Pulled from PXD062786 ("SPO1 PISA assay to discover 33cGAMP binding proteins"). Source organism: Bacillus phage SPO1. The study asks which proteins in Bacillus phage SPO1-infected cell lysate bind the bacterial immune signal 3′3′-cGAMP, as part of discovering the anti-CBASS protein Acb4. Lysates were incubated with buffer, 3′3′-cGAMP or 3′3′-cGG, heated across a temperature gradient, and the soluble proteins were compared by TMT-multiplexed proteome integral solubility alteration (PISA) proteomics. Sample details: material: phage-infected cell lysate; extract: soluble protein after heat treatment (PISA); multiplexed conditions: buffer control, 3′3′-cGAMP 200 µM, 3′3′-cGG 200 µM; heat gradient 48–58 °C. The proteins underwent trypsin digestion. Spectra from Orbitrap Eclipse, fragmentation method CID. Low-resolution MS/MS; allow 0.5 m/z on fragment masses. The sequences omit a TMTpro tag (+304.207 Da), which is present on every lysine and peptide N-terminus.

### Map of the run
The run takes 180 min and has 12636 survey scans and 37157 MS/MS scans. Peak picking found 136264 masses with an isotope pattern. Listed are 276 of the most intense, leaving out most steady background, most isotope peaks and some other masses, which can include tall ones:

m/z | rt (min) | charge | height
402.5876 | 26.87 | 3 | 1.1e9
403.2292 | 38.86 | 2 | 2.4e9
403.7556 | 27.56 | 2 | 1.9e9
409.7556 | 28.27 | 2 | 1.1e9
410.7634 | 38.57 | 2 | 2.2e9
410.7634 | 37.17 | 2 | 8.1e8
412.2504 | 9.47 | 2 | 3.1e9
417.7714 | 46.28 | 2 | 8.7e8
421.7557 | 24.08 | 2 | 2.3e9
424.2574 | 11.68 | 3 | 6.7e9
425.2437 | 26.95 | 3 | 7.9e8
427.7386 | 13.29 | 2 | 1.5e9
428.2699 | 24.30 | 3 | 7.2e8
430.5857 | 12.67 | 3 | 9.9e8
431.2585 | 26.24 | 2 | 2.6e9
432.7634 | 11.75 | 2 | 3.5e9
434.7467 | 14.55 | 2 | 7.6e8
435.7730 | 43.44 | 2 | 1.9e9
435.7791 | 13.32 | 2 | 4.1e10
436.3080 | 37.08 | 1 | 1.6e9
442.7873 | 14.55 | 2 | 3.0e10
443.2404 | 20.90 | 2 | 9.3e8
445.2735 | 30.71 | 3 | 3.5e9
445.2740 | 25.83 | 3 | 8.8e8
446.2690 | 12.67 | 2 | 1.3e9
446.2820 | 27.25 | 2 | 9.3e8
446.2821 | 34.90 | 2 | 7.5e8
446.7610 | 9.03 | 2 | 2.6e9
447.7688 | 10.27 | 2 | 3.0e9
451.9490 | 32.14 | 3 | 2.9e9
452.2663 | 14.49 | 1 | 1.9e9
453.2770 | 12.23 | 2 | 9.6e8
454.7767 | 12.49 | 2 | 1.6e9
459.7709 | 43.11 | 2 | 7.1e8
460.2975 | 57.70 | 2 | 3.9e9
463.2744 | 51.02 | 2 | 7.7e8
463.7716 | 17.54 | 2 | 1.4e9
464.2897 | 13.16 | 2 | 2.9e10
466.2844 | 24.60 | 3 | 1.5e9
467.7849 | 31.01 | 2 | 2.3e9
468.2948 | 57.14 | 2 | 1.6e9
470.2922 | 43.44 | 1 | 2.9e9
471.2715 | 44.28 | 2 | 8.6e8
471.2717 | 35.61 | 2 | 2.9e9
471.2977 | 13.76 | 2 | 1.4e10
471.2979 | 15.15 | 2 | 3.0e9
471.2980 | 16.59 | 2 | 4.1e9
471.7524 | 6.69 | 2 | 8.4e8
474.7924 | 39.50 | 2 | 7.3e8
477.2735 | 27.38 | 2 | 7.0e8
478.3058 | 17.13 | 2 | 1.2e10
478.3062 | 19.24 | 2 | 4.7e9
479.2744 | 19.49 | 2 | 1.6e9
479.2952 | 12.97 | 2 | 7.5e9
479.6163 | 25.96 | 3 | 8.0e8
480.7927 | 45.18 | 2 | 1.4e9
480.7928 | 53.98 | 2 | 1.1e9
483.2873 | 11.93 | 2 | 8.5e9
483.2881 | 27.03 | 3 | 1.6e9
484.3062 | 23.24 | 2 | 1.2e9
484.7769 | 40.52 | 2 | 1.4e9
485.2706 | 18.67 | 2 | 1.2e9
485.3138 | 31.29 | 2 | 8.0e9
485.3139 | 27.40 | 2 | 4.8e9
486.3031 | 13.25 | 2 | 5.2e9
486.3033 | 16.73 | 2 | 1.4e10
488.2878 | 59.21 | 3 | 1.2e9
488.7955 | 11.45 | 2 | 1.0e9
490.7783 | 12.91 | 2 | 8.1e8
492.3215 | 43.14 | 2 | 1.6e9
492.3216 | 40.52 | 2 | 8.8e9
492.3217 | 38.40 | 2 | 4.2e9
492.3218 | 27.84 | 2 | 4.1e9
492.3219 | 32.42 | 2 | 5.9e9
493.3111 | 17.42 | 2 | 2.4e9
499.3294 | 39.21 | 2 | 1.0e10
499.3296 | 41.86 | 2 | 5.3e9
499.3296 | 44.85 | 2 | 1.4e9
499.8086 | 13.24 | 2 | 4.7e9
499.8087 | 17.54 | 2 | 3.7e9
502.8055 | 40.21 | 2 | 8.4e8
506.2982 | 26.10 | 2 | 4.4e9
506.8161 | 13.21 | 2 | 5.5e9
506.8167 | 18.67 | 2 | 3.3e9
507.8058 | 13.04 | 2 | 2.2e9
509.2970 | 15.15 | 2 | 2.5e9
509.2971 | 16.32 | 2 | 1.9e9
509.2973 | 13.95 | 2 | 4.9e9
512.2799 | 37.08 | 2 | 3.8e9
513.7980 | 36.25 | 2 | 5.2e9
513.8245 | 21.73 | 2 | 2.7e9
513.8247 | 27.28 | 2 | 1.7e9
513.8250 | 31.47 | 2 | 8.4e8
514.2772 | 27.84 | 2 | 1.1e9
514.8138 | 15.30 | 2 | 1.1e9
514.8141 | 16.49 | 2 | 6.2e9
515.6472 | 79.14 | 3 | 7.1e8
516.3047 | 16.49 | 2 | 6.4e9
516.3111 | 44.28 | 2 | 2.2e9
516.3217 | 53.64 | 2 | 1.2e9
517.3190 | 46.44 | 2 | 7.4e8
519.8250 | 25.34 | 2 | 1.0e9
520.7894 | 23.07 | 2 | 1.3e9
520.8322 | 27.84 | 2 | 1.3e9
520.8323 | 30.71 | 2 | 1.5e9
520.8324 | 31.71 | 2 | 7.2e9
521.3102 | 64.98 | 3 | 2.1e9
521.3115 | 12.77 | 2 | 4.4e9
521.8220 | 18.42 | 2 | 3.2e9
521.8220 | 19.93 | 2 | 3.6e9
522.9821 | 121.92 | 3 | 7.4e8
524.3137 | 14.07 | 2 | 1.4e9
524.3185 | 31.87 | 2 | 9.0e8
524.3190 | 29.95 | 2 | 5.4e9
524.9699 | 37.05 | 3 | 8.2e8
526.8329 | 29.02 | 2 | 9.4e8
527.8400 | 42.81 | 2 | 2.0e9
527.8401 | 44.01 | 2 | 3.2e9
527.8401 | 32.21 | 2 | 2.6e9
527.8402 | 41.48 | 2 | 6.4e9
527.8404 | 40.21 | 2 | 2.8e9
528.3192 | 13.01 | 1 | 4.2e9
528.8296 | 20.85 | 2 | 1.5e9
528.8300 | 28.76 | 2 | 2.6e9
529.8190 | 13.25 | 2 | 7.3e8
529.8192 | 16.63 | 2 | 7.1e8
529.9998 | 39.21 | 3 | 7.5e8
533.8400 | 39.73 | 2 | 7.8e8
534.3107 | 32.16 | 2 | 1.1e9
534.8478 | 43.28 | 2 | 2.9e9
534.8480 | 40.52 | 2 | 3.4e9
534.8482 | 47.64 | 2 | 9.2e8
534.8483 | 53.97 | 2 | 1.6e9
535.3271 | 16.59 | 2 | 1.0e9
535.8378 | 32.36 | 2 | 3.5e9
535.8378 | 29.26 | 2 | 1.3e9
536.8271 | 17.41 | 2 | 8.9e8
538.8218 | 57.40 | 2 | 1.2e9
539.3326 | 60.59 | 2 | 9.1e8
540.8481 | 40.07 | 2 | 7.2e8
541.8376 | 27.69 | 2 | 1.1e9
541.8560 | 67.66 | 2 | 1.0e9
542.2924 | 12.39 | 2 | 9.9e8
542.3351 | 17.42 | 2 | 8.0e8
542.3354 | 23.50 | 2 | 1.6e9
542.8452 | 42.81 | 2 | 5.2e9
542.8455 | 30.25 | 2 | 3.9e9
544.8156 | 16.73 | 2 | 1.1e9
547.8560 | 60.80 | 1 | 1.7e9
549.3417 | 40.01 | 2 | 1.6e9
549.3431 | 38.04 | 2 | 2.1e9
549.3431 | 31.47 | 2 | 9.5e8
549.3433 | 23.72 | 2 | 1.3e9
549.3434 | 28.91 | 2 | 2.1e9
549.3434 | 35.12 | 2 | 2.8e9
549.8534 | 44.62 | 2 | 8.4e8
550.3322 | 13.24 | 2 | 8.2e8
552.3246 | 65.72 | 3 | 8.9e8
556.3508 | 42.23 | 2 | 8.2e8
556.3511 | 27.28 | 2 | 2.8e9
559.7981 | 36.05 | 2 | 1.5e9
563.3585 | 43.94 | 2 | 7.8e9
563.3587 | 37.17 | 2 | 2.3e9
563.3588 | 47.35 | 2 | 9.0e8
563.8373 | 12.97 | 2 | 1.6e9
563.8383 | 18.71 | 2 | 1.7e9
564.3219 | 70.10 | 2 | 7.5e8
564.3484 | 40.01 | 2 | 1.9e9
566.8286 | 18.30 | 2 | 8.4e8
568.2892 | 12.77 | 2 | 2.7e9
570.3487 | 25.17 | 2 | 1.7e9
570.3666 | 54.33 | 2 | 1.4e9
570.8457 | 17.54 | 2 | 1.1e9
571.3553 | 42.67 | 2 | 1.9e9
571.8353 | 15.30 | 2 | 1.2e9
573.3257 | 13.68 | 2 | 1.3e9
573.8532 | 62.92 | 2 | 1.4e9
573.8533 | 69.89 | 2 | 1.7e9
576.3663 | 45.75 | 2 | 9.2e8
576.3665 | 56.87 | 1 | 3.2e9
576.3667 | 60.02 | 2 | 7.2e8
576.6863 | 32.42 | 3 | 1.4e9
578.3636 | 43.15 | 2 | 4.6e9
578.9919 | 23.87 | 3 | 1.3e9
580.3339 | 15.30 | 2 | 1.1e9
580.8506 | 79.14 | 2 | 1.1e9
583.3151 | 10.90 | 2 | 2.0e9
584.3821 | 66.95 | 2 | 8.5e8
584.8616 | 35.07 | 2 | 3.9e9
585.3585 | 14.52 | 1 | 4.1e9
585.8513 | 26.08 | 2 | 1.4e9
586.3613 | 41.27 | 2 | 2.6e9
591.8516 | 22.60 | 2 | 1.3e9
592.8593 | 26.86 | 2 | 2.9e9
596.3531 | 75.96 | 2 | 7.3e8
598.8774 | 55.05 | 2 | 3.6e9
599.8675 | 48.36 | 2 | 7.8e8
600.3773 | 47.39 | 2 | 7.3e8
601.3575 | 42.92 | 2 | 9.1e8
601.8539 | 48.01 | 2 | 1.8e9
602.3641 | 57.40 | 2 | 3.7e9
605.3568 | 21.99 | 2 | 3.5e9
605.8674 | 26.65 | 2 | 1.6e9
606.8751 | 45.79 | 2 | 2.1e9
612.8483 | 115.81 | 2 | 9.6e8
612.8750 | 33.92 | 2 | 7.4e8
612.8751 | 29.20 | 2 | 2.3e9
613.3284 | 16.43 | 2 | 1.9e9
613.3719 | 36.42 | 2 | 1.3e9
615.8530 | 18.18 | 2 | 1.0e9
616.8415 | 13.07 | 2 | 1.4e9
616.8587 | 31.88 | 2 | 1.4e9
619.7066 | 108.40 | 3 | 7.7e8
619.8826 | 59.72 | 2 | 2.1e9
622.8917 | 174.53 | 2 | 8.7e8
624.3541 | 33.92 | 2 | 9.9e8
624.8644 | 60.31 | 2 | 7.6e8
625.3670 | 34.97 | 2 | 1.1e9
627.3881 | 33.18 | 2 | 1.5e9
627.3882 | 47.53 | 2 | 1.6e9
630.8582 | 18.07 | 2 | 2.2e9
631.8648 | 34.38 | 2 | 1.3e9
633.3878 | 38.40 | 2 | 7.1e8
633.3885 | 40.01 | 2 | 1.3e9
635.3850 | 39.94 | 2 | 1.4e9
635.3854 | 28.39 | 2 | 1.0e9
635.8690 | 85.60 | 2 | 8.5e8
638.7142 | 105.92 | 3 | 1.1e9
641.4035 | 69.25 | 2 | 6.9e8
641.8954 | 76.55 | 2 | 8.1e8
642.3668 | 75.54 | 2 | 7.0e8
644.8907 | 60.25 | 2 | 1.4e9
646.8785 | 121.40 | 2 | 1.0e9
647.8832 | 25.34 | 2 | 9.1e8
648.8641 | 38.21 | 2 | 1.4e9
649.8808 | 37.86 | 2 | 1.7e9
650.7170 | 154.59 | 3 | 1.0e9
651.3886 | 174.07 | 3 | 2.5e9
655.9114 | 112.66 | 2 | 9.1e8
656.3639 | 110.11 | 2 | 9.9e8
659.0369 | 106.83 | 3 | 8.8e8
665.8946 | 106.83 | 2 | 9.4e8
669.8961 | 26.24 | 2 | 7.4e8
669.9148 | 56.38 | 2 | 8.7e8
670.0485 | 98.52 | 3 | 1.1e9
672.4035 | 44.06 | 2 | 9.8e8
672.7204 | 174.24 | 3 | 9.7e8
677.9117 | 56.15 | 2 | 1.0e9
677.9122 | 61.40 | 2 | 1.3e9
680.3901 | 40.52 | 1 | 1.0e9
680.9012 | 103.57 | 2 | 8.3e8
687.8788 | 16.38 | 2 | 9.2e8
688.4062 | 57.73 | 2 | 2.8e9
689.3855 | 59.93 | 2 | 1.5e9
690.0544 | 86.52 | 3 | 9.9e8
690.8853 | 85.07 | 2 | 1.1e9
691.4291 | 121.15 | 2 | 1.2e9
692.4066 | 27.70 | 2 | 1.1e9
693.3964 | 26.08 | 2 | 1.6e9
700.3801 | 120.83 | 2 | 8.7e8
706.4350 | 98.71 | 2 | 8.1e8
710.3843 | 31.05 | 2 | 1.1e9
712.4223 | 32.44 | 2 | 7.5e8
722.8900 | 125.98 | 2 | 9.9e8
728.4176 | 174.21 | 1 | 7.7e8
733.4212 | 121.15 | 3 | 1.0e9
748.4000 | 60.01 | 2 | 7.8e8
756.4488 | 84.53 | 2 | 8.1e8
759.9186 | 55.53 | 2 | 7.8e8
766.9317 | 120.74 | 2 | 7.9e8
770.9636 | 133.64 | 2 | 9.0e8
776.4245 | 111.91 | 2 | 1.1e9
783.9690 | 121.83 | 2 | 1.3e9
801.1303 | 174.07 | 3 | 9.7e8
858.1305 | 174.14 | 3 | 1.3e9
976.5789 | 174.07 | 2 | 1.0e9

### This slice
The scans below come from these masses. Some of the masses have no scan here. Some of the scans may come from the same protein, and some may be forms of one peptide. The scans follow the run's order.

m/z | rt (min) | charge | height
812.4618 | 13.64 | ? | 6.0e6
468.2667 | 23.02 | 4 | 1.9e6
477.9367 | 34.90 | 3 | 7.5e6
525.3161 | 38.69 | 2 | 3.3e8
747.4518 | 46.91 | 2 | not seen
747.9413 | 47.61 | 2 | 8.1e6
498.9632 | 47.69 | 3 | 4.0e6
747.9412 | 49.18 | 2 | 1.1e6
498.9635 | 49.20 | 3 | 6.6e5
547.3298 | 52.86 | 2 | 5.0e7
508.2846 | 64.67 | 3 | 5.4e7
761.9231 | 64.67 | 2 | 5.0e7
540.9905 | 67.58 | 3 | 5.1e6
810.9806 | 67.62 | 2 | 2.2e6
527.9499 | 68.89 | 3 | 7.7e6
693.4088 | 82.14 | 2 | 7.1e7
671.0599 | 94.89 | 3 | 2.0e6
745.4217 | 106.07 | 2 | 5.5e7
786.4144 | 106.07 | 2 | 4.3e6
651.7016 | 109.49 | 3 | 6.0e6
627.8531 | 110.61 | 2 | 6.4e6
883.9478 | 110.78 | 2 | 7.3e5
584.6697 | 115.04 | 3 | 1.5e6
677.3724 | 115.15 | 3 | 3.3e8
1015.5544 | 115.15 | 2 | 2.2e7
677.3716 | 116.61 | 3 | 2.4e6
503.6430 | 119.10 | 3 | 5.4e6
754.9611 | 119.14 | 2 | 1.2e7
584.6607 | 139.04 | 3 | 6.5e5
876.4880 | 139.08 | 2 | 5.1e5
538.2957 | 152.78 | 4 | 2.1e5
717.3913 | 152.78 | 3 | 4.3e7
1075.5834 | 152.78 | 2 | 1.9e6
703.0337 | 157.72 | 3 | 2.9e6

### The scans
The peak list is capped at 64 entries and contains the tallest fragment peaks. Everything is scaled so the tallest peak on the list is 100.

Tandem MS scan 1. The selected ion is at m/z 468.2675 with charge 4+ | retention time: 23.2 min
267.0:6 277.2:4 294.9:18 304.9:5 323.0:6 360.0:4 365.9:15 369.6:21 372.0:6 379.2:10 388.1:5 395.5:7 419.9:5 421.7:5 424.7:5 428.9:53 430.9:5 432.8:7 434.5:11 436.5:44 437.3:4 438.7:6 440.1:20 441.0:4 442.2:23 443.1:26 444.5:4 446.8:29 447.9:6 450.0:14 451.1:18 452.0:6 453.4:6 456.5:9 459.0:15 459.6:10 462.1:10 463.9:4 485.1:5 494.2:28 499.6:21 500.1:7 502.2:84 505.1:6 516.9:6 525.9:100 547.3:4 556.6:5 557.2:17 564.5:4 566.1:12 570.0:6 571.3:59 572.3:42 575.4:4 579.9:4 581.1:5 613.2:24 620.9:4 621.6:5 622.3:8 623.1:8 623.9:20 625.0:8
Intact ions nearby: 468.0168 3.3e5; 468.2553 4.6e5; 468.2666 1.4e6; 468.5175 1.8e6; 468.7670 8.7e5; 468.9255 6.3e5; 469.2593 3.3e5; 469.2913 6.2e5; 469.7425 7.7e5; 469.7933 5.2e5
Matched peaks: -
Candidate: no confident match

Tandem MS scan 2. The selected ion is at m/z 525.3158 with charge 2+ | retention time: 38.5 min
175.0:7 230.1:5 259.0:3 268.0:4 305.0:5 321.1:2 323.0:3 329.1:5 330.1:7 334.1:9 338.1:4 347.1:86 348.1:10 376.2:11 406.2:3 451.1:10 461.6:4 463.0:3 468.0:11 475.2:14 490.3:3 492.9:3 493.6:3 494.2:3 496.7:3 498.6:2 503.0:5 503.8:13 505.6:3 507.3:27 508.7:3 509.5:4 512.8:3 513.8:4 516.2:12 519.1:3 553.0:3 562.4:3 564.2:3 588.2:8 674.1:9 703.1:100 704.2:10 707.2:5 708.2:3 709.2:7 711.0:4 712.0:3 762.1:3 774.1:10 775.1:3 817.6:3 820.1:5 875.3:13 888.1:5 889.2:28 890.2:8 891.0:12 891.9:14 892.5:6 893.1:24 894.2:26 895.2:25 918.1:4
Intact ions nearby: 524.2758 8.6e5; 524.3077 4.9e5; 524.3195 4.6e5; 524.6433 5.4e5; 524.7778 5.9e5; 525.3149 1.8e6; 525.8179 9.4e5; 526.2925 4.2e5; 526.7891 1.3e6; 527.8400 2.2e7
Matched peaks: y1 +R = 175.0 | y3 +AT = 347.1 | y6 +VID = 674.1 | b1 +A = 376.2 | b2 +V = 475.2 | b3 +I = 588.2 | b4 +D = 703.1 | b5 +A = 774.1 | b6 +T = 875.3 | y2-NH3 = 259.0 | precursor-H2O++ = 516.2 | b4 isotope = 704.2 | b5 isotope = 775.1
Candidate: AVIDATR (highly likely)

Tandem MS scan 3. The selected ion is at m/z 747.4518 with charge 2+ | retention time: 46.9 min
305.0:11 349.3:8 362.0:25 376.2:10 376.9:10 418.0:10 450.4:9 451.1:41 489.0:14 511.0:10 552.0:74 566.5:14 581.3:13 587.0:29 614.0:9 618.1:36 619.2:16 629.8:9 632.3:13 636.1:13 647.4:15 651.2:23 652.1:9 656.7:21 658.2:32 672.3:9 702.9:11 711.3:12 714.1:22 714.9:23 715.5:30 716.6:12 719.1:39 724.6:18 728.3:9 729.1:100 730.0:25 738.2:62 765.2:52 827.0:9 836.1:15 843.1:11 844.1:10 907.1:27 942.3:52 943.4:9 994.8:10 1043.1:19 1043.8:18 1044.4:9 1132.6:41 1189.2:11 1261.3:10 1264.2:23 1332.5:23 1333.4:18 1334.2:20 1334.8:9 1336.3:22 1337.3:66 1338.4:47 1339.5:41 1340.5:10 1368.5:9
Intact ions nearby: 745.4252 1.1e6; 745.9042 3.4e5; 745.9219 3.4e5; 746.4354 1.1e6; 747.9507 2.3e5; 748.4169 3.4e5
Matched peaks: y1 +K = 451.1 | y2 +T = 552.0 | y3 +V = 651.2 | y4 +N = 765.2 | y5 +A = 836.1 | y6 +A = 907.1 | y8 +PQ = 1132.6 | b1 +G = 362.0 | b3 +PQ = 587.0 | b4 +A = 658.2 | b5 +A = 729.1 | b6 +N = 843.1 | b7 +V = 942.3 | precursor-H2O++ = 738.2 | y3 isotope = 652.1 | b5 isotope = 730.0 | b7 isotope = 943.4
Candidate: GPQAANVTK (almost certain)

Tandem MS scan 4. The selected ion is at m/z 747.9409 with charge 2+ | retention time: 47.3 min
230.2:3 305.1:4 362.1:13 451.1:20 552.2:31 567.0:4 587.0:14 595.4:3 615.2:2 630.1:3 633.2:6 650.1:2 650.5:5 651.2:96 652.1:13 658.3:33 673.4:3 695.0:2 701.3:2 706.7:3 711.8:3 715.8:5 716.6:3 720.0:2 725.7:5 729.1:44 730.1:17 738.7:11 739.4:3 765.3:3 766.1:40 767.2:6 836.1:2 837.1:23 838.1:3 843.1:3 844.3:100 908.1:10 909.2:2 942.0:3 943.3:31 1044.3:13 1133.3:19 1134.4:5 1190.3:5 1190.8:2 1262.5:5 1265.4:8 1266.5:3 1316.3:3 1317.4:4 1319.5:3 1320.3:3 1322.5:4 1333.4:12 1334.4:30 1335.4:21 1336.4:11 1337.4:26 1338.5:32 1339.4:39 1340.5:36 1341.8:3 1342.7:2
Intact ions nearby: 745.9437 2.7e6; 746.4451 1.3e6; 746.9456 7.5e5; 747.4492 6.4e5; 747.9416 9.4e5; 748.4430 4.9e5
Compared with scan 3, the neutral mass is about 0.98 Da heavier. The peaks in common include that scan's b1, b3, b4, b5, y1, y2 and y3.
Matched peaks: y1 +K = 451.1 | y2 +T = 552.2 | y3 +V = 651.2 | y4 +N(deam) = 766.1 | y5 +A = 837.1 | y6 +A = 908.1 | y8 +PQ = 1133.3 | b1 +G = 362.1 | b3 +PQ = 587.0 | b4 +A = 658.3 | b5 +A = 729.1 | b6 +N(deam) = 844.3 | b7 +V = 943.3 | b8 +T = 1044.3 | y3-H2O = 633.2 | a4 = 630.1 | precursor-H2O++ = 738.7 | y3 isotope = 652.1 | b5 isotope = 730.1 | y4 isotope = 767.2 | y5 isotope = 838.1 | y6 isotope = 909.2 | y8 isotope = 1134.4
Candidate: GPQAAN(deam)VTK (almost certain)

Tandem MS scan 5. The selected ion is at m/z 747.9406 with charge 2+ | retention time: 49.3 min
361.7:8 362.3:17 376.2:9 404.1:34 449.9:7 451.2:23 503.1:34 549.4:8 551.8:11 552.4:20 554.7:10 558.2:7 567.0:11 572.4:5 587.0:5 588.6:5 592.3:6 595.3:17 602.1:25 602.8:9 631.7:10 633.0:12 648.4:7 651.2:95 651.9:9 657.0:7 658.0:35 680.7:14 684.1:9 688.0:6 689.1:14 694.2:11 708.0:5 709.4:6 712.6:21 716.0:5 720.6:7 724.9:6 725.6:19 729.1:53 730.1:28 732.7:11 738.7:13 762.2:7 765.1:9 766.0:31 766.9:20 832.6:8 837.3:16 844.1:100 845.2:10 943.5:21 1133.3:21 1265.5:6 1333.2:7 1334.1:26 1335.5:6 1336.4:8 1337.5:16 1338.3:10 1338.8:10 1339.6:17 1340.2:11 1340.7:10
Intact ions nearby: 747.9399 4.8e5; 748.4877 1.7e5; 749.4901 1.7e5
The same precursor as scan 4, but 2 min later. Shared peaks include scan 4's b6, b7, y1, y2, y3, y4, y5 and y8.
Matched peaks: y1 +K = 451.2 | y2 +T = 552.4 | y3 +V = 651.2 | y4 +N(deam) = 766.0 | y5 +A = 837.3 | y8 +PQA = 1133.3 | y8++ = 567.0 | b3 +GPQ = 587.0 | b4 +A = 658.0 | b5 +A = 729.1 | b6 +N(deam) = 844.1 | b7 +V = 943.5 | y8-H2O++ = 558.2 | precursor-H2O++ = 738.7 | b5 isotope = 730.1 | y4 isotope = 766.9 | b6 isotope = 845.2
Candidate: GPQAAN(deam)VTK (almost certain)

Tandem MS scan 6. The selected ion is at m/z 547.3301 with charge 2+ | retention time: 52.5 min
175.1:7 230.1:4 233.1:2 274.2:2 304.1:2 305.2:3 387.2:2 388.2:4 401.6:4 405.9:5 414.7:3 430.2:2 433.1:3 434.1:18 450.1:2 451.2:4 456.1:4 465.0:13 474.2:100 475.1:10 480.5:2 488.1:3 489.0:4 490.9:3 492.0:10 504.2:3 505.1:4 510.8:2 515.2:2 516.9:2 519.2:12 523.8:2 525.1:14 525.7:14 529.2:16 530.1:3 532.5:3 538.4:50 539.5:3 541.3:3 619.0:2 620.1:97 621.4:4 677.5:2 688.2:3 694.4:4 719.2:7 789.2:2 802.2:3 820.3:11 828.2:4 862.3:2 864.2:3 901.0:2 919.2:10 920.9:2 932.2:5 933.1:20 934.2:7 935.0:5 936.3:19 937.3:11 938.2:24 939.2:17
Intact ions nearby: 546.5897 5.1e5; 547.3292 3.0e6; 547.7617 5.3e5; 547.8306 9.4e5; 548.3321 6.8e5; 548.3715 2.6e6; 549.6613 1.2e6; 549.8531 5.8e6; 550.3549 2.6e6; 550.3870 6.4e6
Matched peaks: y1 +R = 175.1 | y4 +VTV = 474.2 | y6 +VD = 688.2 | b2 +TV = 505.1 | b3 +D = 620.1 | b4 +V = 719.2 | b5 +T = 820.3 | b6 +V = 919.2 | y4-H2O = 456.1 | b5-H2O = 802.2 | precursor-H2O++ = 538.4 | y4 isotope = 475.1
Candidate: TVDVTVR (highly likely)

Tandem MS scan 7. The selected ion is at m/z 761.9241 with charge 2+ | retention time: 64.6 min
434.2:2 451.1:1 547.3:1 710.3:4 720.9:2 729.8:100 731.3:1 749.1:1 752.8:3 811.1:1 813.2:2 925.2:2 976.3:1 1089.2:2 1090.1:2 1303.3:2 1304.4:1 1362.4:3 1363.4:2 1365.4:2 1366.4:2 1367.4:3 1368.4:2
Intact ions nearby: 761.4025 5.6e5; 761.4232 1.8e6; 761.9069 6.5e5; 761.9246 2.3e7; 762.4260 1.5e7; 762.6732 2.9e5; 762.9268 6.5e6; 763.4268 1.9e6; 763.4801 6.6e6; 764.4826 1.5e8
Matched peaks: y1 +K = 451.1 | b3 +ELY = 710.3 | precursor-H2O++ = 752.8
Candidate: ELYTNM(ox)K (highly likely)

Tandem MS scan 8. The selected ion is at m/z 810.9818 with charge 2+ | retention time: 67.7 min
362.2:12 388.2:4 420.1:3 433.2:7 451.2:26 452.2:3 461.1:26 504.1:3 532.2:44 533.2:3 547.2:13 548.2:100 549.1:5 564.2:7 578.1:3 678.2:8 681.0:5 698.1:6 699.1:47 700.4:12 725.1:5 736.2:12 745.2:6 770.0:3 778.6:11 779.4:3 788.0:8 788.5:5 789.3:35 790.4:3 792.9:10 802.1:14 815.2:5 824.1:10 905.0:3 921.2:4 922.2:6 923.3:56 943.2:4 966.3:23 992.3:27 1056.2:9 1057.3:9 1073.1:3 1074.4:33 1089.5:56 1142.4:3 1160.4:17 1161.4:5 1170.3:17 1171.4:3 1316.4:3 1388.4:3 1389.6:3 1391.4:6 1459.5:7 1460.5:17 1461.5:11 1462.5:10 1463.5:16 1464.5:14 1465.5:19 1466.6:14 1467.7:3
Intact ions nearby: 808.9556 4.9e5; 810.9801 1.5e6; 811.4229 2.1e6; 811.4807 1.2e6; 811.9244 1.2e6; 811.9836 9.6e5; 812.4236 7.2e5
Matched peaks: y1 +K = 451.2 | y2 +I = 564.2 | y3 +N = 678.2 | y5 +DQ = 921.2 | y6 +A = 992.3 | y7 +P = 1089.5 | y8 +A = 1160.4 | b1 +G = 362.2 | b2 +V = 461.1 | b3 +A = 532.2 | b5 +PA = 700.4 | b6 +D = 815.2 | b7 +Q = 943.2 | b8 +N = 1057.3 | b9 +I = 1170.3 | y2-NH3 = 547.2 | y4-H2O = 788.5 | y4-NH3 = 789.3 | a3 = 504.1 | precursor-H2O++ = 802.1 | y1 isotope = 452.2 | b3 isotope = 533.2 | y4-NH3 isotope = 790.4 | y8 isotope = 1161.4 | b9 isotope = 1171.4
Candidate: GVAPADQNIK (almost certain)

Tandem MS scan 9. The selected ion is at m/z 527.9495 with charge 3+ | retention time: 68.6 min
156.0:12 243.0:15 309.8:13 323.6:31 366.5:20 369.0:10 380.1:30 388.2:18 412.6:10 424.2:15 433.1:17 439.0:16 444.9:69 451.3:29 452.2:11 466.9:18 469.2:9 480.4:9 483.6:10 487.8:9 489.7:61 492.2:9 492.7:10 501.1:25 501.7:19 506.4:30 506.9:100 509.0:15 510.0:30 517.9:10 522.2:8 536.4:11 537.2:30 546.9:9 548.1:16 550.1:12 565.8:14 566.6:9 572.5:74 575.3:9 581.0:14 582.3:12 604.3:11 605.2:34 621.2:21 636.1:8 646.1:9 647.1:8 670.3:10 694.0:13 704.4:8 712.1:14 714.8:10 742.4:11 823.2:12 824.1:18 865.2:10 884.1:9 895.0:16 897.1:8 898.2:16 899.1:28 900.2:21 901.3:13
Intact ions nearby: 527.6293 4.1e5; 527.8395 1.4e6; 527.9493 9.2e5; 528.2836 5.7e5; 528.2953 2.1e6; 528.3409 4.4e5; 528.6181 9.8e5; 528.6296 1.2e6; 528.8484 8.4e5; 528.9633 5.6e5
Matched peaks: y1 +H = 156.0 | y2 +S = 243.0 | y5 +APV = 510.0 | y11++ = 565.8 | b3++ +M(ox)GH = 323.6 | b4++ +I = 380.1 | b5++ +E = 444.9 | b8++ +LAA = 572.5 | b9++ +P = 621.2 | b10++ +V = 670.3 | a1 = 424.2 | y10++ or b7++ = 537.2 | precursor-H2O+++ = 522.2
Candidate: M(ox)GHIELAAPVSH (almost certain)

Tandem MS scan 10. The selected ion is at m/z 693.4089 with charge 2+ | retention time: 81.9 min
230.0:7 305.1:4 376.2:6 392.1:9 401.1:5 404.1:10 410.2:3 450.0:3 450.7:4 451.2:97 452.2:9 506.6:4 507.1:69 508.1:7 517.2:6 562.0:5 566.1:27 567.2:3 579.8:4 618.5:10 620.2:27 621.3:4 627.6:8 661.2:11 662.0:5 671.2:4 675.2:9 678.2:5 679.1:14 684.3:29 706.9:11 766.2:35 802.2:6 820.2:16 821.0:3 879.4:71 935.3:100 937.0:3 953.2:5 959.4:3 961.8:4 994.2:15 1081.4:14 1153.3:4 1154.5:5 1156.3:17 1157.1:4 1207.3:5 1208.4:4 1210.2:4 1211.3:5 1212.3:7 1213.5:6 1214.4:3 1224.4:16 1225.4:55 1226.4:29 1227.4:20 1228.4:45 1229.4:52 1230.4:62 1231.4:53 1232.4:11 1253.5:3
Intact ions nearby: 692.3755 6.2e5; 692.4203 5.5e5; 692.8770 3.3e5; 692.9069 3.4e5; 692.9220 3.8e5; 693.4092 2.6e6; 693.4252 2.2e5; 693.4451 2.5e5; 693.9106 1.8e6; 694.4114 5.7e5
Matched peaks: y1 +K = 451.2 | y2 +D = 566.1 | y3 +L = 679.1 | y4 +S = 766.2 | y5 +I = 879.4 | y6 +D = 994.2 | b1 +S = 392.1 | b2 +D = 507.1 | b3 +I = 620.2 | b5 +SL = 820.2 | b6 +D = 935.3 | y3-H2O = 661.2 | b5-H2O = 802.2 | precursor-H2O++ = 684.3 | y1 isotope = 452.2 | b2 isotope = 508.1 | y2 isotope = 567.2 | b3 isotope = 621.3 | y3-H2O isotope = 662.0
Candidate: SDISLDK (almost certain)

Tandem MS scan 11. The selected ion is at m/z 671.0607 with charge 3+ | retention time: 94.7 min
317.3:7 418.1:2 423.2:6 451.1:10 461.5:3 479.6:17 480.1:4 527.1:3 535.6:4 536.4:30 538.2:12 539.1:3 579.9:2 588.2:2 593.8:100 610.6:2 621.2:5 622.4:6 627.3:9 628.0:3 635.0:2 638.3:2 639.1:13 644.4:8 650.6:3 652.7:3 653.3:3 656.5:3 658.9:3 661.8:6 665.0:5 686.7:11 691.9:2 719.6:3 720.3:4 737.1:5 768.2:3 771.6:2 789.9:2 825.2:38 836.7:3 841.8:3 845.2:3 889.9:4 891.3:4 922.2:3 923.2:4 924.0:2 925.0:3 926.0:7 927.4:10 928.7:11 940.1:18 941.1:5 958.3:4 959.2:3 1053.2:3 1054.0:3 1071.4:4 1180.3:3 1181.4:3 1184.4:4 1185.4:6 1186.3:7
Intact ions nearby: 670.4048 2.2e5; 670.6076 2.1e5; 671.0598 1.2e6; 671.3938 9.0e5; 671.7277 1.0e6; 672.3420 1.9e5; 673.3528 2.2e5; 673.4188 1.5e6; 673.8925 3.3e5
Matched peaks: y1 +K = 451.1 | y2 +S = 538.2 | y3 +T = 639.1 | y4 +E = 768.2 | y5 +G = 825.2 | y6 +N(deam) = 940.1 | b5 = 845.2 | b6 +I = 958.3 | b6++ = 479.6 | b7 +I = 1071.4 | b7++ = 536.4 | b8 +N(deam) = 1186.3 | b8++ = 593.8 | b10++ +GE = 686.7 | b11++ +T = 737.1 | y2 isotope = 539.1 | y6 isotope = 941.1 | b6 isotope = 959.2
Candidate: RGDIVIIN(deam)GETSK (almost certain)

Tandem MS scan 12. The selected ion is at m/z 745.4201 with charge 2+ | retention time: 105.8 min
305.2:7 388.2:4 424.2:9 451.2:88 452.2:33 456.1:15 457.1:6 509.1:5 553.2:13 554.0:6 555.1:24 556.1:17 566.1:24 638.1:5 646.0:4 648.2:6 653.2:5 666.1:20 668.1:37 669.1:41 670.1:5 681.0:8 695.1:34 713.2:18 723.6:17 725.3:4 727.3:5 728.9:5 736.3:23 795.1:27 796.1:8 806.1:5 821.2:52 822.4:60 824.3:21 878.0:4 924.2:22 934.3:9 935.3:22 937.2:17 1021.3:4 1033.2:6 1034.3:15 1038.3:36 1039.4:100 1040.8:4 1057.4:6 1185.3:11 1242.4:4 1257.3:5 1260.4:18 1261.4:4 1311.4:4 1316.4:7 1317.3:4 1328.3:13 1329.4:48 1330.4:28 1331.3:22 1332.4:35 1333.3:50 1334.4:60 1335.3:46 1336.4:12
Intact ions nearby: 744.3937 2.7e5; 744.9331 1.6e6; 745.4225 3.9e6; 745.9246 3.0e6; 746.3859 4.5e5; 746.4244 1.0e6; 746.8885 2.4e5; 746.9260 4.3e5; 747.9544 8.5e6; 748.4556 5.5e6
Matched peaks: y1 +K = 451.2 | y2 +D = 566.1 | y3 +E = 695.1 | y4 +E = 824.3 | y5 +L = 937.2 | y6 +T = 1038.3 | b2 +FT = 553.2 | b3 +L = 666.1 | b4 +E = 795.1 | b5 +E = 924.2 | b6 +D = 1039.4 | y4-H2O = 806.1 | b3-H2O = 648.2 | a1 = 424.2 | a3 = 638.1 | precursor-H2O++ = 736.3 | b2 isotope = 554.0 | b4 isotope = 796.1
Candidate: FTLEEDK (almost certain)

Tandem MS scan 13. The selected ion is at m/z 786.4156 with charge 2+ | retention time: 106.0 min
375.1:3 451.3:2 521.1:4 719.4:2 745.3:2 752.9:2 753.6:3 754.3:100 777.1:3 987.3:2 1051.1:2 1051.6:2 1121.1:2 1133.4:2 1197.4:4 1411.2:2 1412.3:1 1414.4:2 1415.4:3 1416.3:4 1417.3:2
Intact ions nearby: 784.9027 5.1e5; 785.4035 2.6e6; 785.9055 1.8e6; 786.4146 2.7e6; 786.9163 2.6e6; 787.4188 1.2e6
Matched peaks: y3 +SLR = 375.1 | b2 +TD = 521.1 | b8 = 1197.4 | precursor-H2O++ = 777.1
Candidate: TDSLM(ox)LTDSLR (about even)

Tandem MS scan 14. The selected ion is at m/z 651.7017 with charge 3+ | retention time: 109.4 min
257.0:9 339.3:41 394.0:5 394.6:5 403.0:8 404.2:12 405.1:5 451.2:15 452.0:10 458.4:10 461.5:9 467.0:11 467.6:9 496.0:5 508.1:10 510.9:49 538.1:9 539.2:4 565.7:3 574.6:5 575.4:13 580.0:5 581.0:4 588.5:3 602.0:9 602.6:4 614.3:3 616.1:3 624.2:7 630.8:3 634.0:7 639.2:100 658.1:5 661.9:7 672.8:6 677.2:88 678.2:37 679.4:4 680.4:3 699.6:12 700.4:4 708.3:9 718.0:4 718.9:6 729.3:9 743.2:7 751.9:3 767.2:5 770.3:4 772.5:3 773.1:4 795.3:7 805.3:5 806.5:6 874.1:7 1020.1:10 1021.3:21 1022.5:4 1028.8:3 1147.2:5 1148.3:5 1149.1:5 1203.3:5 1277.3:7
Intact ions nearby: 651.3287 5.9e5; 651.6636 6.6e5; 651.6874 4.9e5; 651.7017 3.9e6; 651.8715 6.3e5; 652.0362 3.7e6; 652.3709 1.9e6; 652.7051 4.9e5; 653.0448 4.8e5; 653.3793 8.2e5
Matched peaks: y1 +K = 451.2 | y3 +PE = 677.2 | y3++ = 339.3 | y4 +Q = 805.3 | y4++ = 403.0 | y5++ +Q = 467.0 | b1 +V = 404.2 | b6++ = 461.5 | b7++ +V = 510.9 | b9++ +QQ = 639.2 | b11++ +PE = 751.9 | y6-NH3++ or y6-H2O++ = 508.1 | y3 isotope = 678.2
Candidate: VPFESGVQQPEK (almost certain)

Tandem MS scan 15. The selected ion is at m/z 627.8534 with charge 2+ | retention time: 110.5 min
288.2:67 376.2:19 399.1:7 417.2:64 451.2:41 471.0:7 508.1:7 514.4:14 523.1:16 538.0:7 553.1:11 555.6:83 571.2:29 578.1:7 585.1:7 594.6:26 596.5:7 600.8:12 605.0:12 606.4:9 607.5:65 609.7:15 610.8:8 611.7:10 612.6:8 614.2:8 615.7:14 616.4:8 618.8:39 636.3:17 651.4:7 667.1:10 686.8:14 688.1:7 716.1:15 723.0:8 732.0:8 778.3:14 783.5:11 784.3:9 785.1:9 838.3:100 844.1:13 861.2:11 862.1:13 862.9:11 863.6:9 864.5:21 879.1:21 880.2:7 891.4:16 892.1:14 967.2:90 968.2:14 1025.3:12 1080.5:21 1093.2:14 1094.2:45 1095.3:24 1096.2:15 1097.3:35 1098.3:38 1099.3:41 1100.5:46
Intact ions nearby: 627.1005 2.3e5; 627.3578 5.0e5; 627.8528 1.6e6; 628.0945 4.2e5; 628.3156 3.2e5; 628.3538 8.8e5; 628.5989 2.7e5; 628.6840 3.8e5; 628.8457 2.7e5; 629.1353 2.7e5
Matched peaks: y2 +LR = 288.2 | y3 +E = 417.2 | y7 = 879.1 | b1 +A = 376.2 | b2 +F = 523.1 | b3 +L = 636.3 | b5 +SD = 838.3 | b6 +E = 967.2 | b7 +L = 1080.5 | y3-H2O = 399.1 | precursor-H2O++ = 618.8 | y7 isotope = 880.2 | b6 isotope = 968.2
Candidate: AFLSDELR (almost certain)

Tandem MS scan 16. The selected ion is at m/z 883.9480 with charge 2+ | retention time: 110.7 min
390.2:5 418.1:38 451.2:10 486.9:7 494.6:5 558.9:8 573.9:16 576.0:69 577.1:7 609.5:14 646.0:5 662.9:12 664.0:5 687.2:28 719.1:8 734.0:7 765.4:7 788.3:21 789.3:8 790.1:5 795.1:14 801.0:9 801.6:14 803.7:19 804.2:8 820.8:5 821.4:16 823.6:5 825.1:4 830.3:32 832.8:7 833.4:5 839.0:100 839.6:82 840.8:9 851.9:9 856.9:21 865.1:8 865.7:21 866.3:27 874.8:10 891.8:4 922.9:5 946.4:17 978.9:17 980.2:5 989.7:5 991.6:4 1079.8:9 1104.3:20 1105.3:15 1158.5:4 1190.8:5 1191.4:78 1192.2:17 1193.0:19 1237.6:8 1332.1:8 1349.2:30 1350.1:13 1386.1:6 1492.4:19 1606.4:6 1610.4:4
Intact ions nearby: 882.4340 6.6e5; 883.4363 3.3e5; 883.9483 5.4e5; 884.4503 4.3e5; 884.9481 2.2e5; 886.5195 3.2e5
Matched peaks: y6 = 576.0 | y7 +S = 662.9 | y13 = 1193.0 | y15 +GV = 1349.2 | b1 +I = 418.1 | b4 +GVL = 687.2 | b5 +T = 788.3 | b9 = 1104.3 | b10 +S = 1191.4 | b13 +PGM(ox) = 1492.4 | b14 +N = 1606.4 | y6-NH3 = 558.9 | y7-NH3 = 646.0 | a1 = 390.2 | precursor-H2O++ = 874.8 | y6 isotope = 577.1 | y7 isotope = 664.0 | b5 isotope = 789.3 | b9 isotope = 1105.3 | b10 isotope = 1192.2 | y15 isotope = 1350.1
Candidate: IGVLTSGGDSPGM(ox)NAA (almost certain)

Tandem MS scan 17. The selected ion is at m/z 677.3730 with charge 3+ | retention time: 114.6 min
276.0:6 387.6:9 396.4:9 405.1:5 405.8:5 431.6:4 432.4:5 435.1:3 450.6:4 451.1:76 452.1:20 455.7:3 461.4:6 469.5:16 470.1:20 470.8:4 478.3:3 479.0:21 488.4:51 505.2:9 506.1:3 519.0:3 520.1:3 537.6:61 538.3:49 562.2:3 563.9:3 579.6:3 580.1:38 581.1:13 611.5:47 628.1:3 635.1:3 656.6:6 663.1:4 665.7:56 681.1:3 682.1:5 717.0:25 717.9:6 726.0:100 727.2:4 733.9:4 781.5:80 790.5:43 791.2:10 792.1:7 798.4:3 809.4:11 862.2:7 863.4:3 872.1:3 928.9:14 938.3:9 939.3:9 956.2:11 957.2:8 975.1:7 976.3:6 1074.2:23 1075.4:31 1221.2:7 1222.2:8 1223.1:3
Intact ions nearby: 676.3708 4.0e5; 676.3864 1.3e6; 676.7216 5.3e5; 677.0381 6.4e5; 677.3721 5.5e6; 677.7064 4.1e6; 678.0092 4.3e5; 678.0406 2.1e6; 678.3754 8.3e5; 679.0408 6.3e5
Matched peaks: y1 +K = 451.1 | y2 +E = 580.1 | y3 +T = 681.1 | y4 +Q = 809.4 | y4++ = 405.1 | y5 +F = 956.2 | b5 = 862.2 | b6 +L = 975.1 | b6++ = 488.4 | b7 +V = 1074.2 | b7++ = 537.6 | b8 +F = 1221.2 | b8++ = 611.5 | b10++ +QT = 726.0 | b11++ +E = 790.5 | y2-H2O = 562.2 | y5-H2O = 938.3 | b11-H2O++ = 781.5 | a2 = 520.1 | b6-H2O++ or y5++ = 479.0 | b10-H2O++ or b4-NH3 = 717.0 | y1 isotope = 452.1 | y2 isotope = 581.1 | b5 isotope = 863.4 | y5 isotope = 957.2
Candidate: NEADQLVFQTEK (almost certain)

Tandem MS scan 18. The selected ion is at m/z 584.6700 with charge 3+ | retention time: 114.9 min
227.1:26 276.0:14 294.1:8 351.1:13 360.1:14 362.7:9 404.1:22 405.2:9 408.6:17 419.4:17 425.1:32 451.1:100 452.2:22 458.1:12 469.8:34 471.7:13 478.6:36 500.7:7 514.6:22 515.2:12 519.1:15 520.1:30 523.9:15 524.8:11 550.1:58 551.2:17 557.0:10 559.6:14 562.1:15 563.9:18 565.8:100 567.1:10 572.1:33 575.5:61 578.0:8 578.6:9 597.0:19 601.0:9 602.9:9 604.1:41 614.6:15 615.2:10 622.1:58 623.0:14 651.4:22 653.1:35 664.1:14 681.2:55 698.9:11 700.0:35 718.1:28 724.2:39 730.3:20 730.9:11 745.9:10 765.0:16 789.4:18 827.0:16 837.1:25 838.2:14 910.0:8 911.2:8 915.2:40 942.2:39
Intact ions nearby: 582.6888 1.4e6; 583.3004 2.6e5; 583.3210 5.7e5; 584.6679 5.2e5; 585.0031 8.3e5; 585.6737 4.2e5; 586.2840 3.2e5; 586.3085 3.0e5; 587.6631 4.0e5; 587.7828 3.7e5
Matched peaks: y3 +IHR = 425.1 | y5 +EV = 653.1 | y6 +A = 724.2 | y6++ = 362.7 | y7 +I = 837.1 | y7++ = 419.4 | y10++ +PPV = 565.8 | b3 +ETS = 622.1 | b6 +PPV = 915.2 | b6++ = 458.1 | b7++ +I = 514.6 | b8++ +A = 550.1 | b9++ +E = 614.6 | b10++ +V = 664.1 | b12++ +IH = 789.4 | precursor-H2O+++ = 578.6 | b3 isotope = 623.0 | y7 isotope = 838.2
Candidate: ETSPPVIAEVIHR (almost certain)

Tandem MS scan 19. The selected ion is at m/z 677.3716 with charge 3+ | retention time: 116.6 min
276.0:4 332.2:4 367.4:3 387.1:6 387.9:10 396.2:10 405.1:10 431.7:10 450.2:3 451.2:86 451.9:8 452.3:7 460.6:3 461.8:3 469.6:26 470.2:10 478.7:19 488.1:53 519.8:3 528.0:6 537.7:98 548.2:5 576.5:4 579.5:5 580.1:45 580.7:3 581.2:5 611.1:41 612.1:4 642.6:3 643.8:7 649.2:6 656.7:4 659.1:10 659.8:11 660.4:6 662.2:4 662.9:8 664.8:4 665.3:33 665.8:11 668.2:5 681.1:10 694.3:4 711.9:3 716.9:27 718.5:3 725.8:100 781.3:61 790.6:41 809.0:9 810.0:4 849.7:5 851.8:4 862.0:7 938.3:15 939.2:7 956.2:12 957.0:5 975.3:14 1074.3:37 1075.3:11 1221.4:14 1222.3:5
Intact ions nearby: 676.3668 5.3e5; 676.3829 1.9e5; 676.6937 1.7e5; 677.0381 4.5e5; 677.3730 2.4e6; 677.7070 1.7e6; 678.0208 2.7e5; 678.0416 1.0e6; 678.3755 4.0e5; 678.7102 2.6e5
The same precursor as scan 17, but 2 min later. Shared peaks include that scan's b10++, b11++, y1, y2, y3, y4, y4++ and y5.
Matched peaks: y1 +K = 451.2 | y2 +E = 580.1 | y3 +T = 681.1 | y4 +Q = 809.0 | y4++ = 405.1 | y5 +F = 956.2 | y5++ = 478.7 | y6++ +V = 528.0 | b2 +NE = 548.2 | b5++ +ADQ = 431.7 | b6 +L = 975.3 | b6++ = 488.1 | b7 +V = 1074.3 | b7++ = 537.7 | b8 +F = 1221.4 | b8++ = 611.1 | b10++ +QT = 725.8 | b11++ +E = 790.6 | y5-H2O = 938.3 | b11-H2O++ = 781.3 | y4 isotope = 810.0 | y5-H2O isotope = 939.2 | y5 isotope = 957.0 | b7 isotope = 1075.3 | b8 isotope = 1222.3
Candidate: NEADQLVFQTEK (almost certain)

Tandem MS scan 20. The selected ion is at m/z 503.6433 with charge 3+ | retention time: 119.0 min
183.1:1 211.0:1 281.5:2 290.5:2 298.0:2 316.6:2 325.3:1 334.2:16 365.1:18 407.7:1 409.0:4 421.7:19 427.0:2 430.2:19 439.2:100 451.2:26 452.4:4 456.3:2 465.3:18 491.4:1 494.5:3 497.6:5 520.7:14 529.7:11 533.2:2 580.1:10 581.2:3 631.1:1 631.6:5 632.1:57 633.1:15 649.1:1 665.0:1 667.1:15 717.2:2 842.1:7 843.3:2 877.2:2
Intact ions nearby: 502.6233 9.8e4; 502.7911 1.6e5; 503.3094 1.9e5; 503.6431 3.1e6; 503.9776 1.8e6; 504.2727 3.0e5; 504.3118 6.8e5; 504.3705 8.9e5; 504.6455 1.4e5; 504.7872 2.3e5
Matched peaks: y1 +K = 451.2 | y2 +E = 580.1 | y3 +S = 667.1 | y3++ = 334.2 | y5++ +PL = 439.2 | b3 +DLV = 632.1 | b4++ +P = 365.1 | b5 +L = 842.1 | b5++ = 421.7 | b6++ +S = 465.3 | b7++ +E = 529.7 | y5-H2O++ = 430.2 | b7-H2O++ = 520.7 | precursor-H2O+++ = 497.6 | y2 isotope = 581.2 | b3 isotope = 633.1 | b5 isotope = 843.3
Candidate: DLVPLSEK (almost certain)

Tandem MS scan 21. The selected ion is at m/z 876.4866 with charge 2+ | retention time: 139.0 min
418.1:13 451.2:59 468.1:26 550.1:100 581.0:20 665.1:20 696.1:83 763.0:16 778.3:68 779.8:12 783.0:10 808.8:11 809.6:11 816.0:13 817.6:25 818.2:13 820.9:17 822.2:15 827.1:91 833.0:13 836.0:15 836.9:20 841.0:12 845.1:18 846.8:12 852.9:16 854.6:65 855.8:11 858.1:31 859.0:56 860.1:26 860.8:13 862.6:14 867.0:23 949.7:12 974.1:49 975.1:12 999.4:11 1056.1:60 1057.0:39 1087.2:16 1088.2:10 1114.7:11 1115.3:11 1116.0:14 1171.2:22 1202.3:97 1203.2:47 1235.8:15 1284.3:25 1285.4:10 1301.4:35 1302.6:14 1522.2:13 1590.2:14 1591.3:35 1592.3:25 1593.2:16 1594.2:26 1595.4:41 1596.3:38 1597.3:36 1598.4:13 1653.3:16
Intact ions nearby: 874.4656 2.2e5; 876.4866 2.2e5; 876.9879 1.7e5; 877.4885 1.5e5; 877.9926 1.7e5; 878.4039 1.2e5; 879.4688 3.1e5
Matched peaks: y1 +K = 451.2 | y2 +V = 550.1 | y3 +D = 665.1 | y4 +L = 778.3 | y6 +YD = 1056.1 | y7 +D = 1171.2 | y8 +I = 1284.3 | b1 +Y = 468.1 | b2 +I = 581.0 | b3 +D = 696.1 | b4 +Y = 859.0 | b5 +D = 974.1 | b6 +L = 1087.2 | b7 +D = 1202.3 | b8 +V = 1301.4 | precursor-H2O++ = 867.0 | b4 isotope = 860.1 | b5 isotope = 975.1 | y6 isotope = 1057.0 | b6 isotope = 1088.2 | b7 isotope = 1203.2 | y8 isotope = 1285.4
Candidate: YIDYDLDVK (almost certain)

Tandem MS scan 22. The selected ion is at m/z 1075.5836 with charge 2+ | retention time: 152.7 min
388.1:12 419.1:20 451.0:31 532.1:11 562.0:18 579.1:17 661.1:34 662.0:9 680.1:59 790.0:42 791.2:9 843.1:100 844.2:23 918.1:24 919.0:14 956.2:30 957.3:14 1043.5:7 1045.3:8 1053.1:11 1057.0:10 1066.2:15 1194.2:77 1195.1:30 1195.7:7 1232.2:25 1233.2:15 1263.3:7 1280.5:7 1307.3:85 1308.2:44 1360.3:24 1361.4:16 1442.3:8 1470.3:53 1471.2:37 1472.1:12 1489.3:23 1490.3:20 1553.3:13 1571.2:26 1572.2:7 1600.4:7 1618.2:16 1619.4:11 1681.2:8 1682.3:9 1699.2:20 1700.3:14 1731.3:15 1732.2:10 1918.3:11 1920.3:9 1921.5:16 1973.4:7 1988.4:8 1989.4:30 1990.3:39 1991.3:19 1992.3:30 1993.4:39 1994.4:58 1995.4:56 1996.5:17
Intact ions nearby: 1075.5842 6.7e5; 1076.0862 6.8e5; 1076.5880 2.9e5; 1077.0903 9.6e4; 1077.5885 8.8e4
Matched peaks: y1 +K = 451.0 | y2 +Q = 579.1 | y3 +T = 680.1 | y4 +Y = 843.1 | y5 +I = 956.2 | y7 +FE = 1232.2 | y8 +Q = 1360.3 | y9 +E = 1489.3 | b2 +NL = 532.1 | b3 +E = 661.1 | b4 +E = 790.0 | b5 +Q = 918.1 | b7 +FE = 1194.2 | b8 +I = 1307.3 | b9 +Y = 1470.3 | y2-NH3 = 562.0 | y10-H2O = 1600.4 | precursor-H2O++ = 1066.2 | b3 isotope = 662.0 | b4 isotope = 791.2 | y4 isotope = 844.2 | b5 isotope = 919.0 | y5 isotope = 957.3 | b7 isotope = 1195.1 | y7 isotope = 1233.2 | b8 isotope = 1308.2 | y8 isotope = 1361.4 | b9 isotope = 1471.2 | y9 isotope = 1490.3
Candidate: NLEEQFEIYTQK (almost certain)

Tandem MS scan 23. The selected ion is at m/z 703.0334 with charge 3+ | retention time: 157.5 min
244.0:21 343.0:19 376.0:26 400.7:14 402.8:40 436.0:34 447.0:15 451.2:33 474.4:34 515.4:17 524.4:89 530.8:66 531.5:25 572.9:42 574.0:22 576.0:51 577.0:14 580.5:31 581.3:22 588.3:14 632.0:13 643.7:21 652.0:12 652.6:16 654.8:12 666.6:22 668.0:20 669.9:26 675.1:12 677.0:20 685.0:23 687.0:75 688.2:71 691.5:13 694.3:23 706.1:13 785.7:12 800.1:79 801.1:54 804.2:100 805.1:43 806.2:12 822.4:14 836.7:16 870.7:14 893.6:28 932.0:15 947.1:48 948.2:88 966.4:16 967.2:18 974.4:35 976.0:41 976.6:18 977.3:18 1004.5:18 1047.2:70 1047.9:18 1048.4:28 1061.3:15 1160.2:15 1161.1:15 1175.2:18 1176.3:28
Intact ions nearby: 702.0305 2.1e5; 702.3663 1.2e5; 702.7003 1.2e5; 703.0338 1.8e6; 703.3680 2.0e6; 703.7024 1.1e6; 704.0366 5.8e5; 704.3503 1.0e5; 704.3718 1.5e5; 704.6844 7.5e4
Matched peaks: y3 +NFR = 436.0 | y4 +H = 572.9 | y5 +N = 687.0 | y6 +I = 800.1 | y7 +F = 947.1 | y7++ = 474.4 | y8++ +L = 530.8 | y9 +D = 1175.2 | y9++ = 588.3 | y10++ +Q = 652.0 | b1 +A = 376.0 | b2 +A = 447.0 | b3 +E = 576.0 | b5 +EV = 804.2 | b6 +Q = 932.0 | b7 +D = 1047.2 | b7++ = 524.4 | b8 +L = 1160.2 | b8++ = 580.5 | b13++ = 893.6 | b14++ +F = 967.2 | y5-NH3 = 669.9 | a4 = 677.0 | b3 isotope = 577.0 | b5 isotope = 805.1
Candidate: AAEEVQDLFINHNFR (almost certain)

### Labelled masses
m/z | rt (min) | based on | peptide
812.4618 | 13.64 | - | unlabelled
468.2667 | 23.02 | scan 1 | unlabelled
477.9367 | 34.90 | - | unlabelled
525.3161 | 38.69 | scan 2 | AVIDATR
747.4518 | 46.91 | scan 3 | GPQAANVTK
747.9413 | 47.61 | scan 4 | GPQAAN(deam)VTK
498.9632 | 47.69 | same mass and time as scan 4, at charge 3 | GPQAAN(deam)VTK
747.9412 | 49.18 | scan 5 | GPQAAN(deam)VTK
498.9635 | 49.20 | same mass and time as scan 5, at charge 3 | GPQAAN(deam)VTK
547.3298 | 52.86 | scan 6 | TVDVTVR
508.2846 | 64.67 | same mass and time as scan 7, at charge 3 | ELYTNM(ox)K
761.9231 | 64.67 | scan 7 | ELYTNM(ox)K
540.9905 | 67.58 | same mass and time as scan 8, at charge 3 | GVAPADQNIK
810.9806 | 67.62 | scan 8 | GVAPADQNIK
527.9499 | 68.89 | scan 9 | M(ox)GHIELAAPVSH
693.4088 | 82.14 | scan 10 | SDISLDK
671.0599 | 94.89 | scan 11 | RGDIVIIN(deam)GETSK
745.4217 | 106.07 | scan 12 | FTLEEDK
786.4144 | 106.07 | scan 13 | TDSLM(ox)LTDSLR (only a guess)
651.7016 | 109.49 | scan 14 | VPFESGVQQPEK
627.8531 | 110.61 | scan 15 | AFLSDELR
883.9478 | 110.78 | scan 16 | IGVLTSGGDSPGM(ox)NAA
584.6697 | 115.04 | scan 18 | ETSPPVIAEVIHR
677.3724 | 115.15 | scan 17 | NEADQLVFQTEK
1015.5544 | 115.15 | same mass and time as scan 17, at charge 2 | NEADQLVFQTEK
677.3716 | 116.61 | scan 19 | NEADQLVFQTEK
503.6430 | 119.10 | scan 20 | DLVPLSEK
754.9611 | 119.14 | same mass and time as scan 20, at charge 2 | DLVPLSEK
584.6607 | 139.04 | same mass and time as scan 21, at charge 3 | YIDYDLDVK
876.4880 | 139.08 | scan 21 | YIDYDLDVK
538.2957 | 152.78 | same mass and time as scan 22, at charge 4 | NLEEQFEIYTQK
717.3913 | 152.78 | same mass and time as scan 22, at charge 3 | NLEEQFEIYTQK
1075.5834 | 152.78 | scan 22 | NLEEQFEIYTQK
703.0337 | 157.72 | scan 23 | AAEEVQDLFINHNFR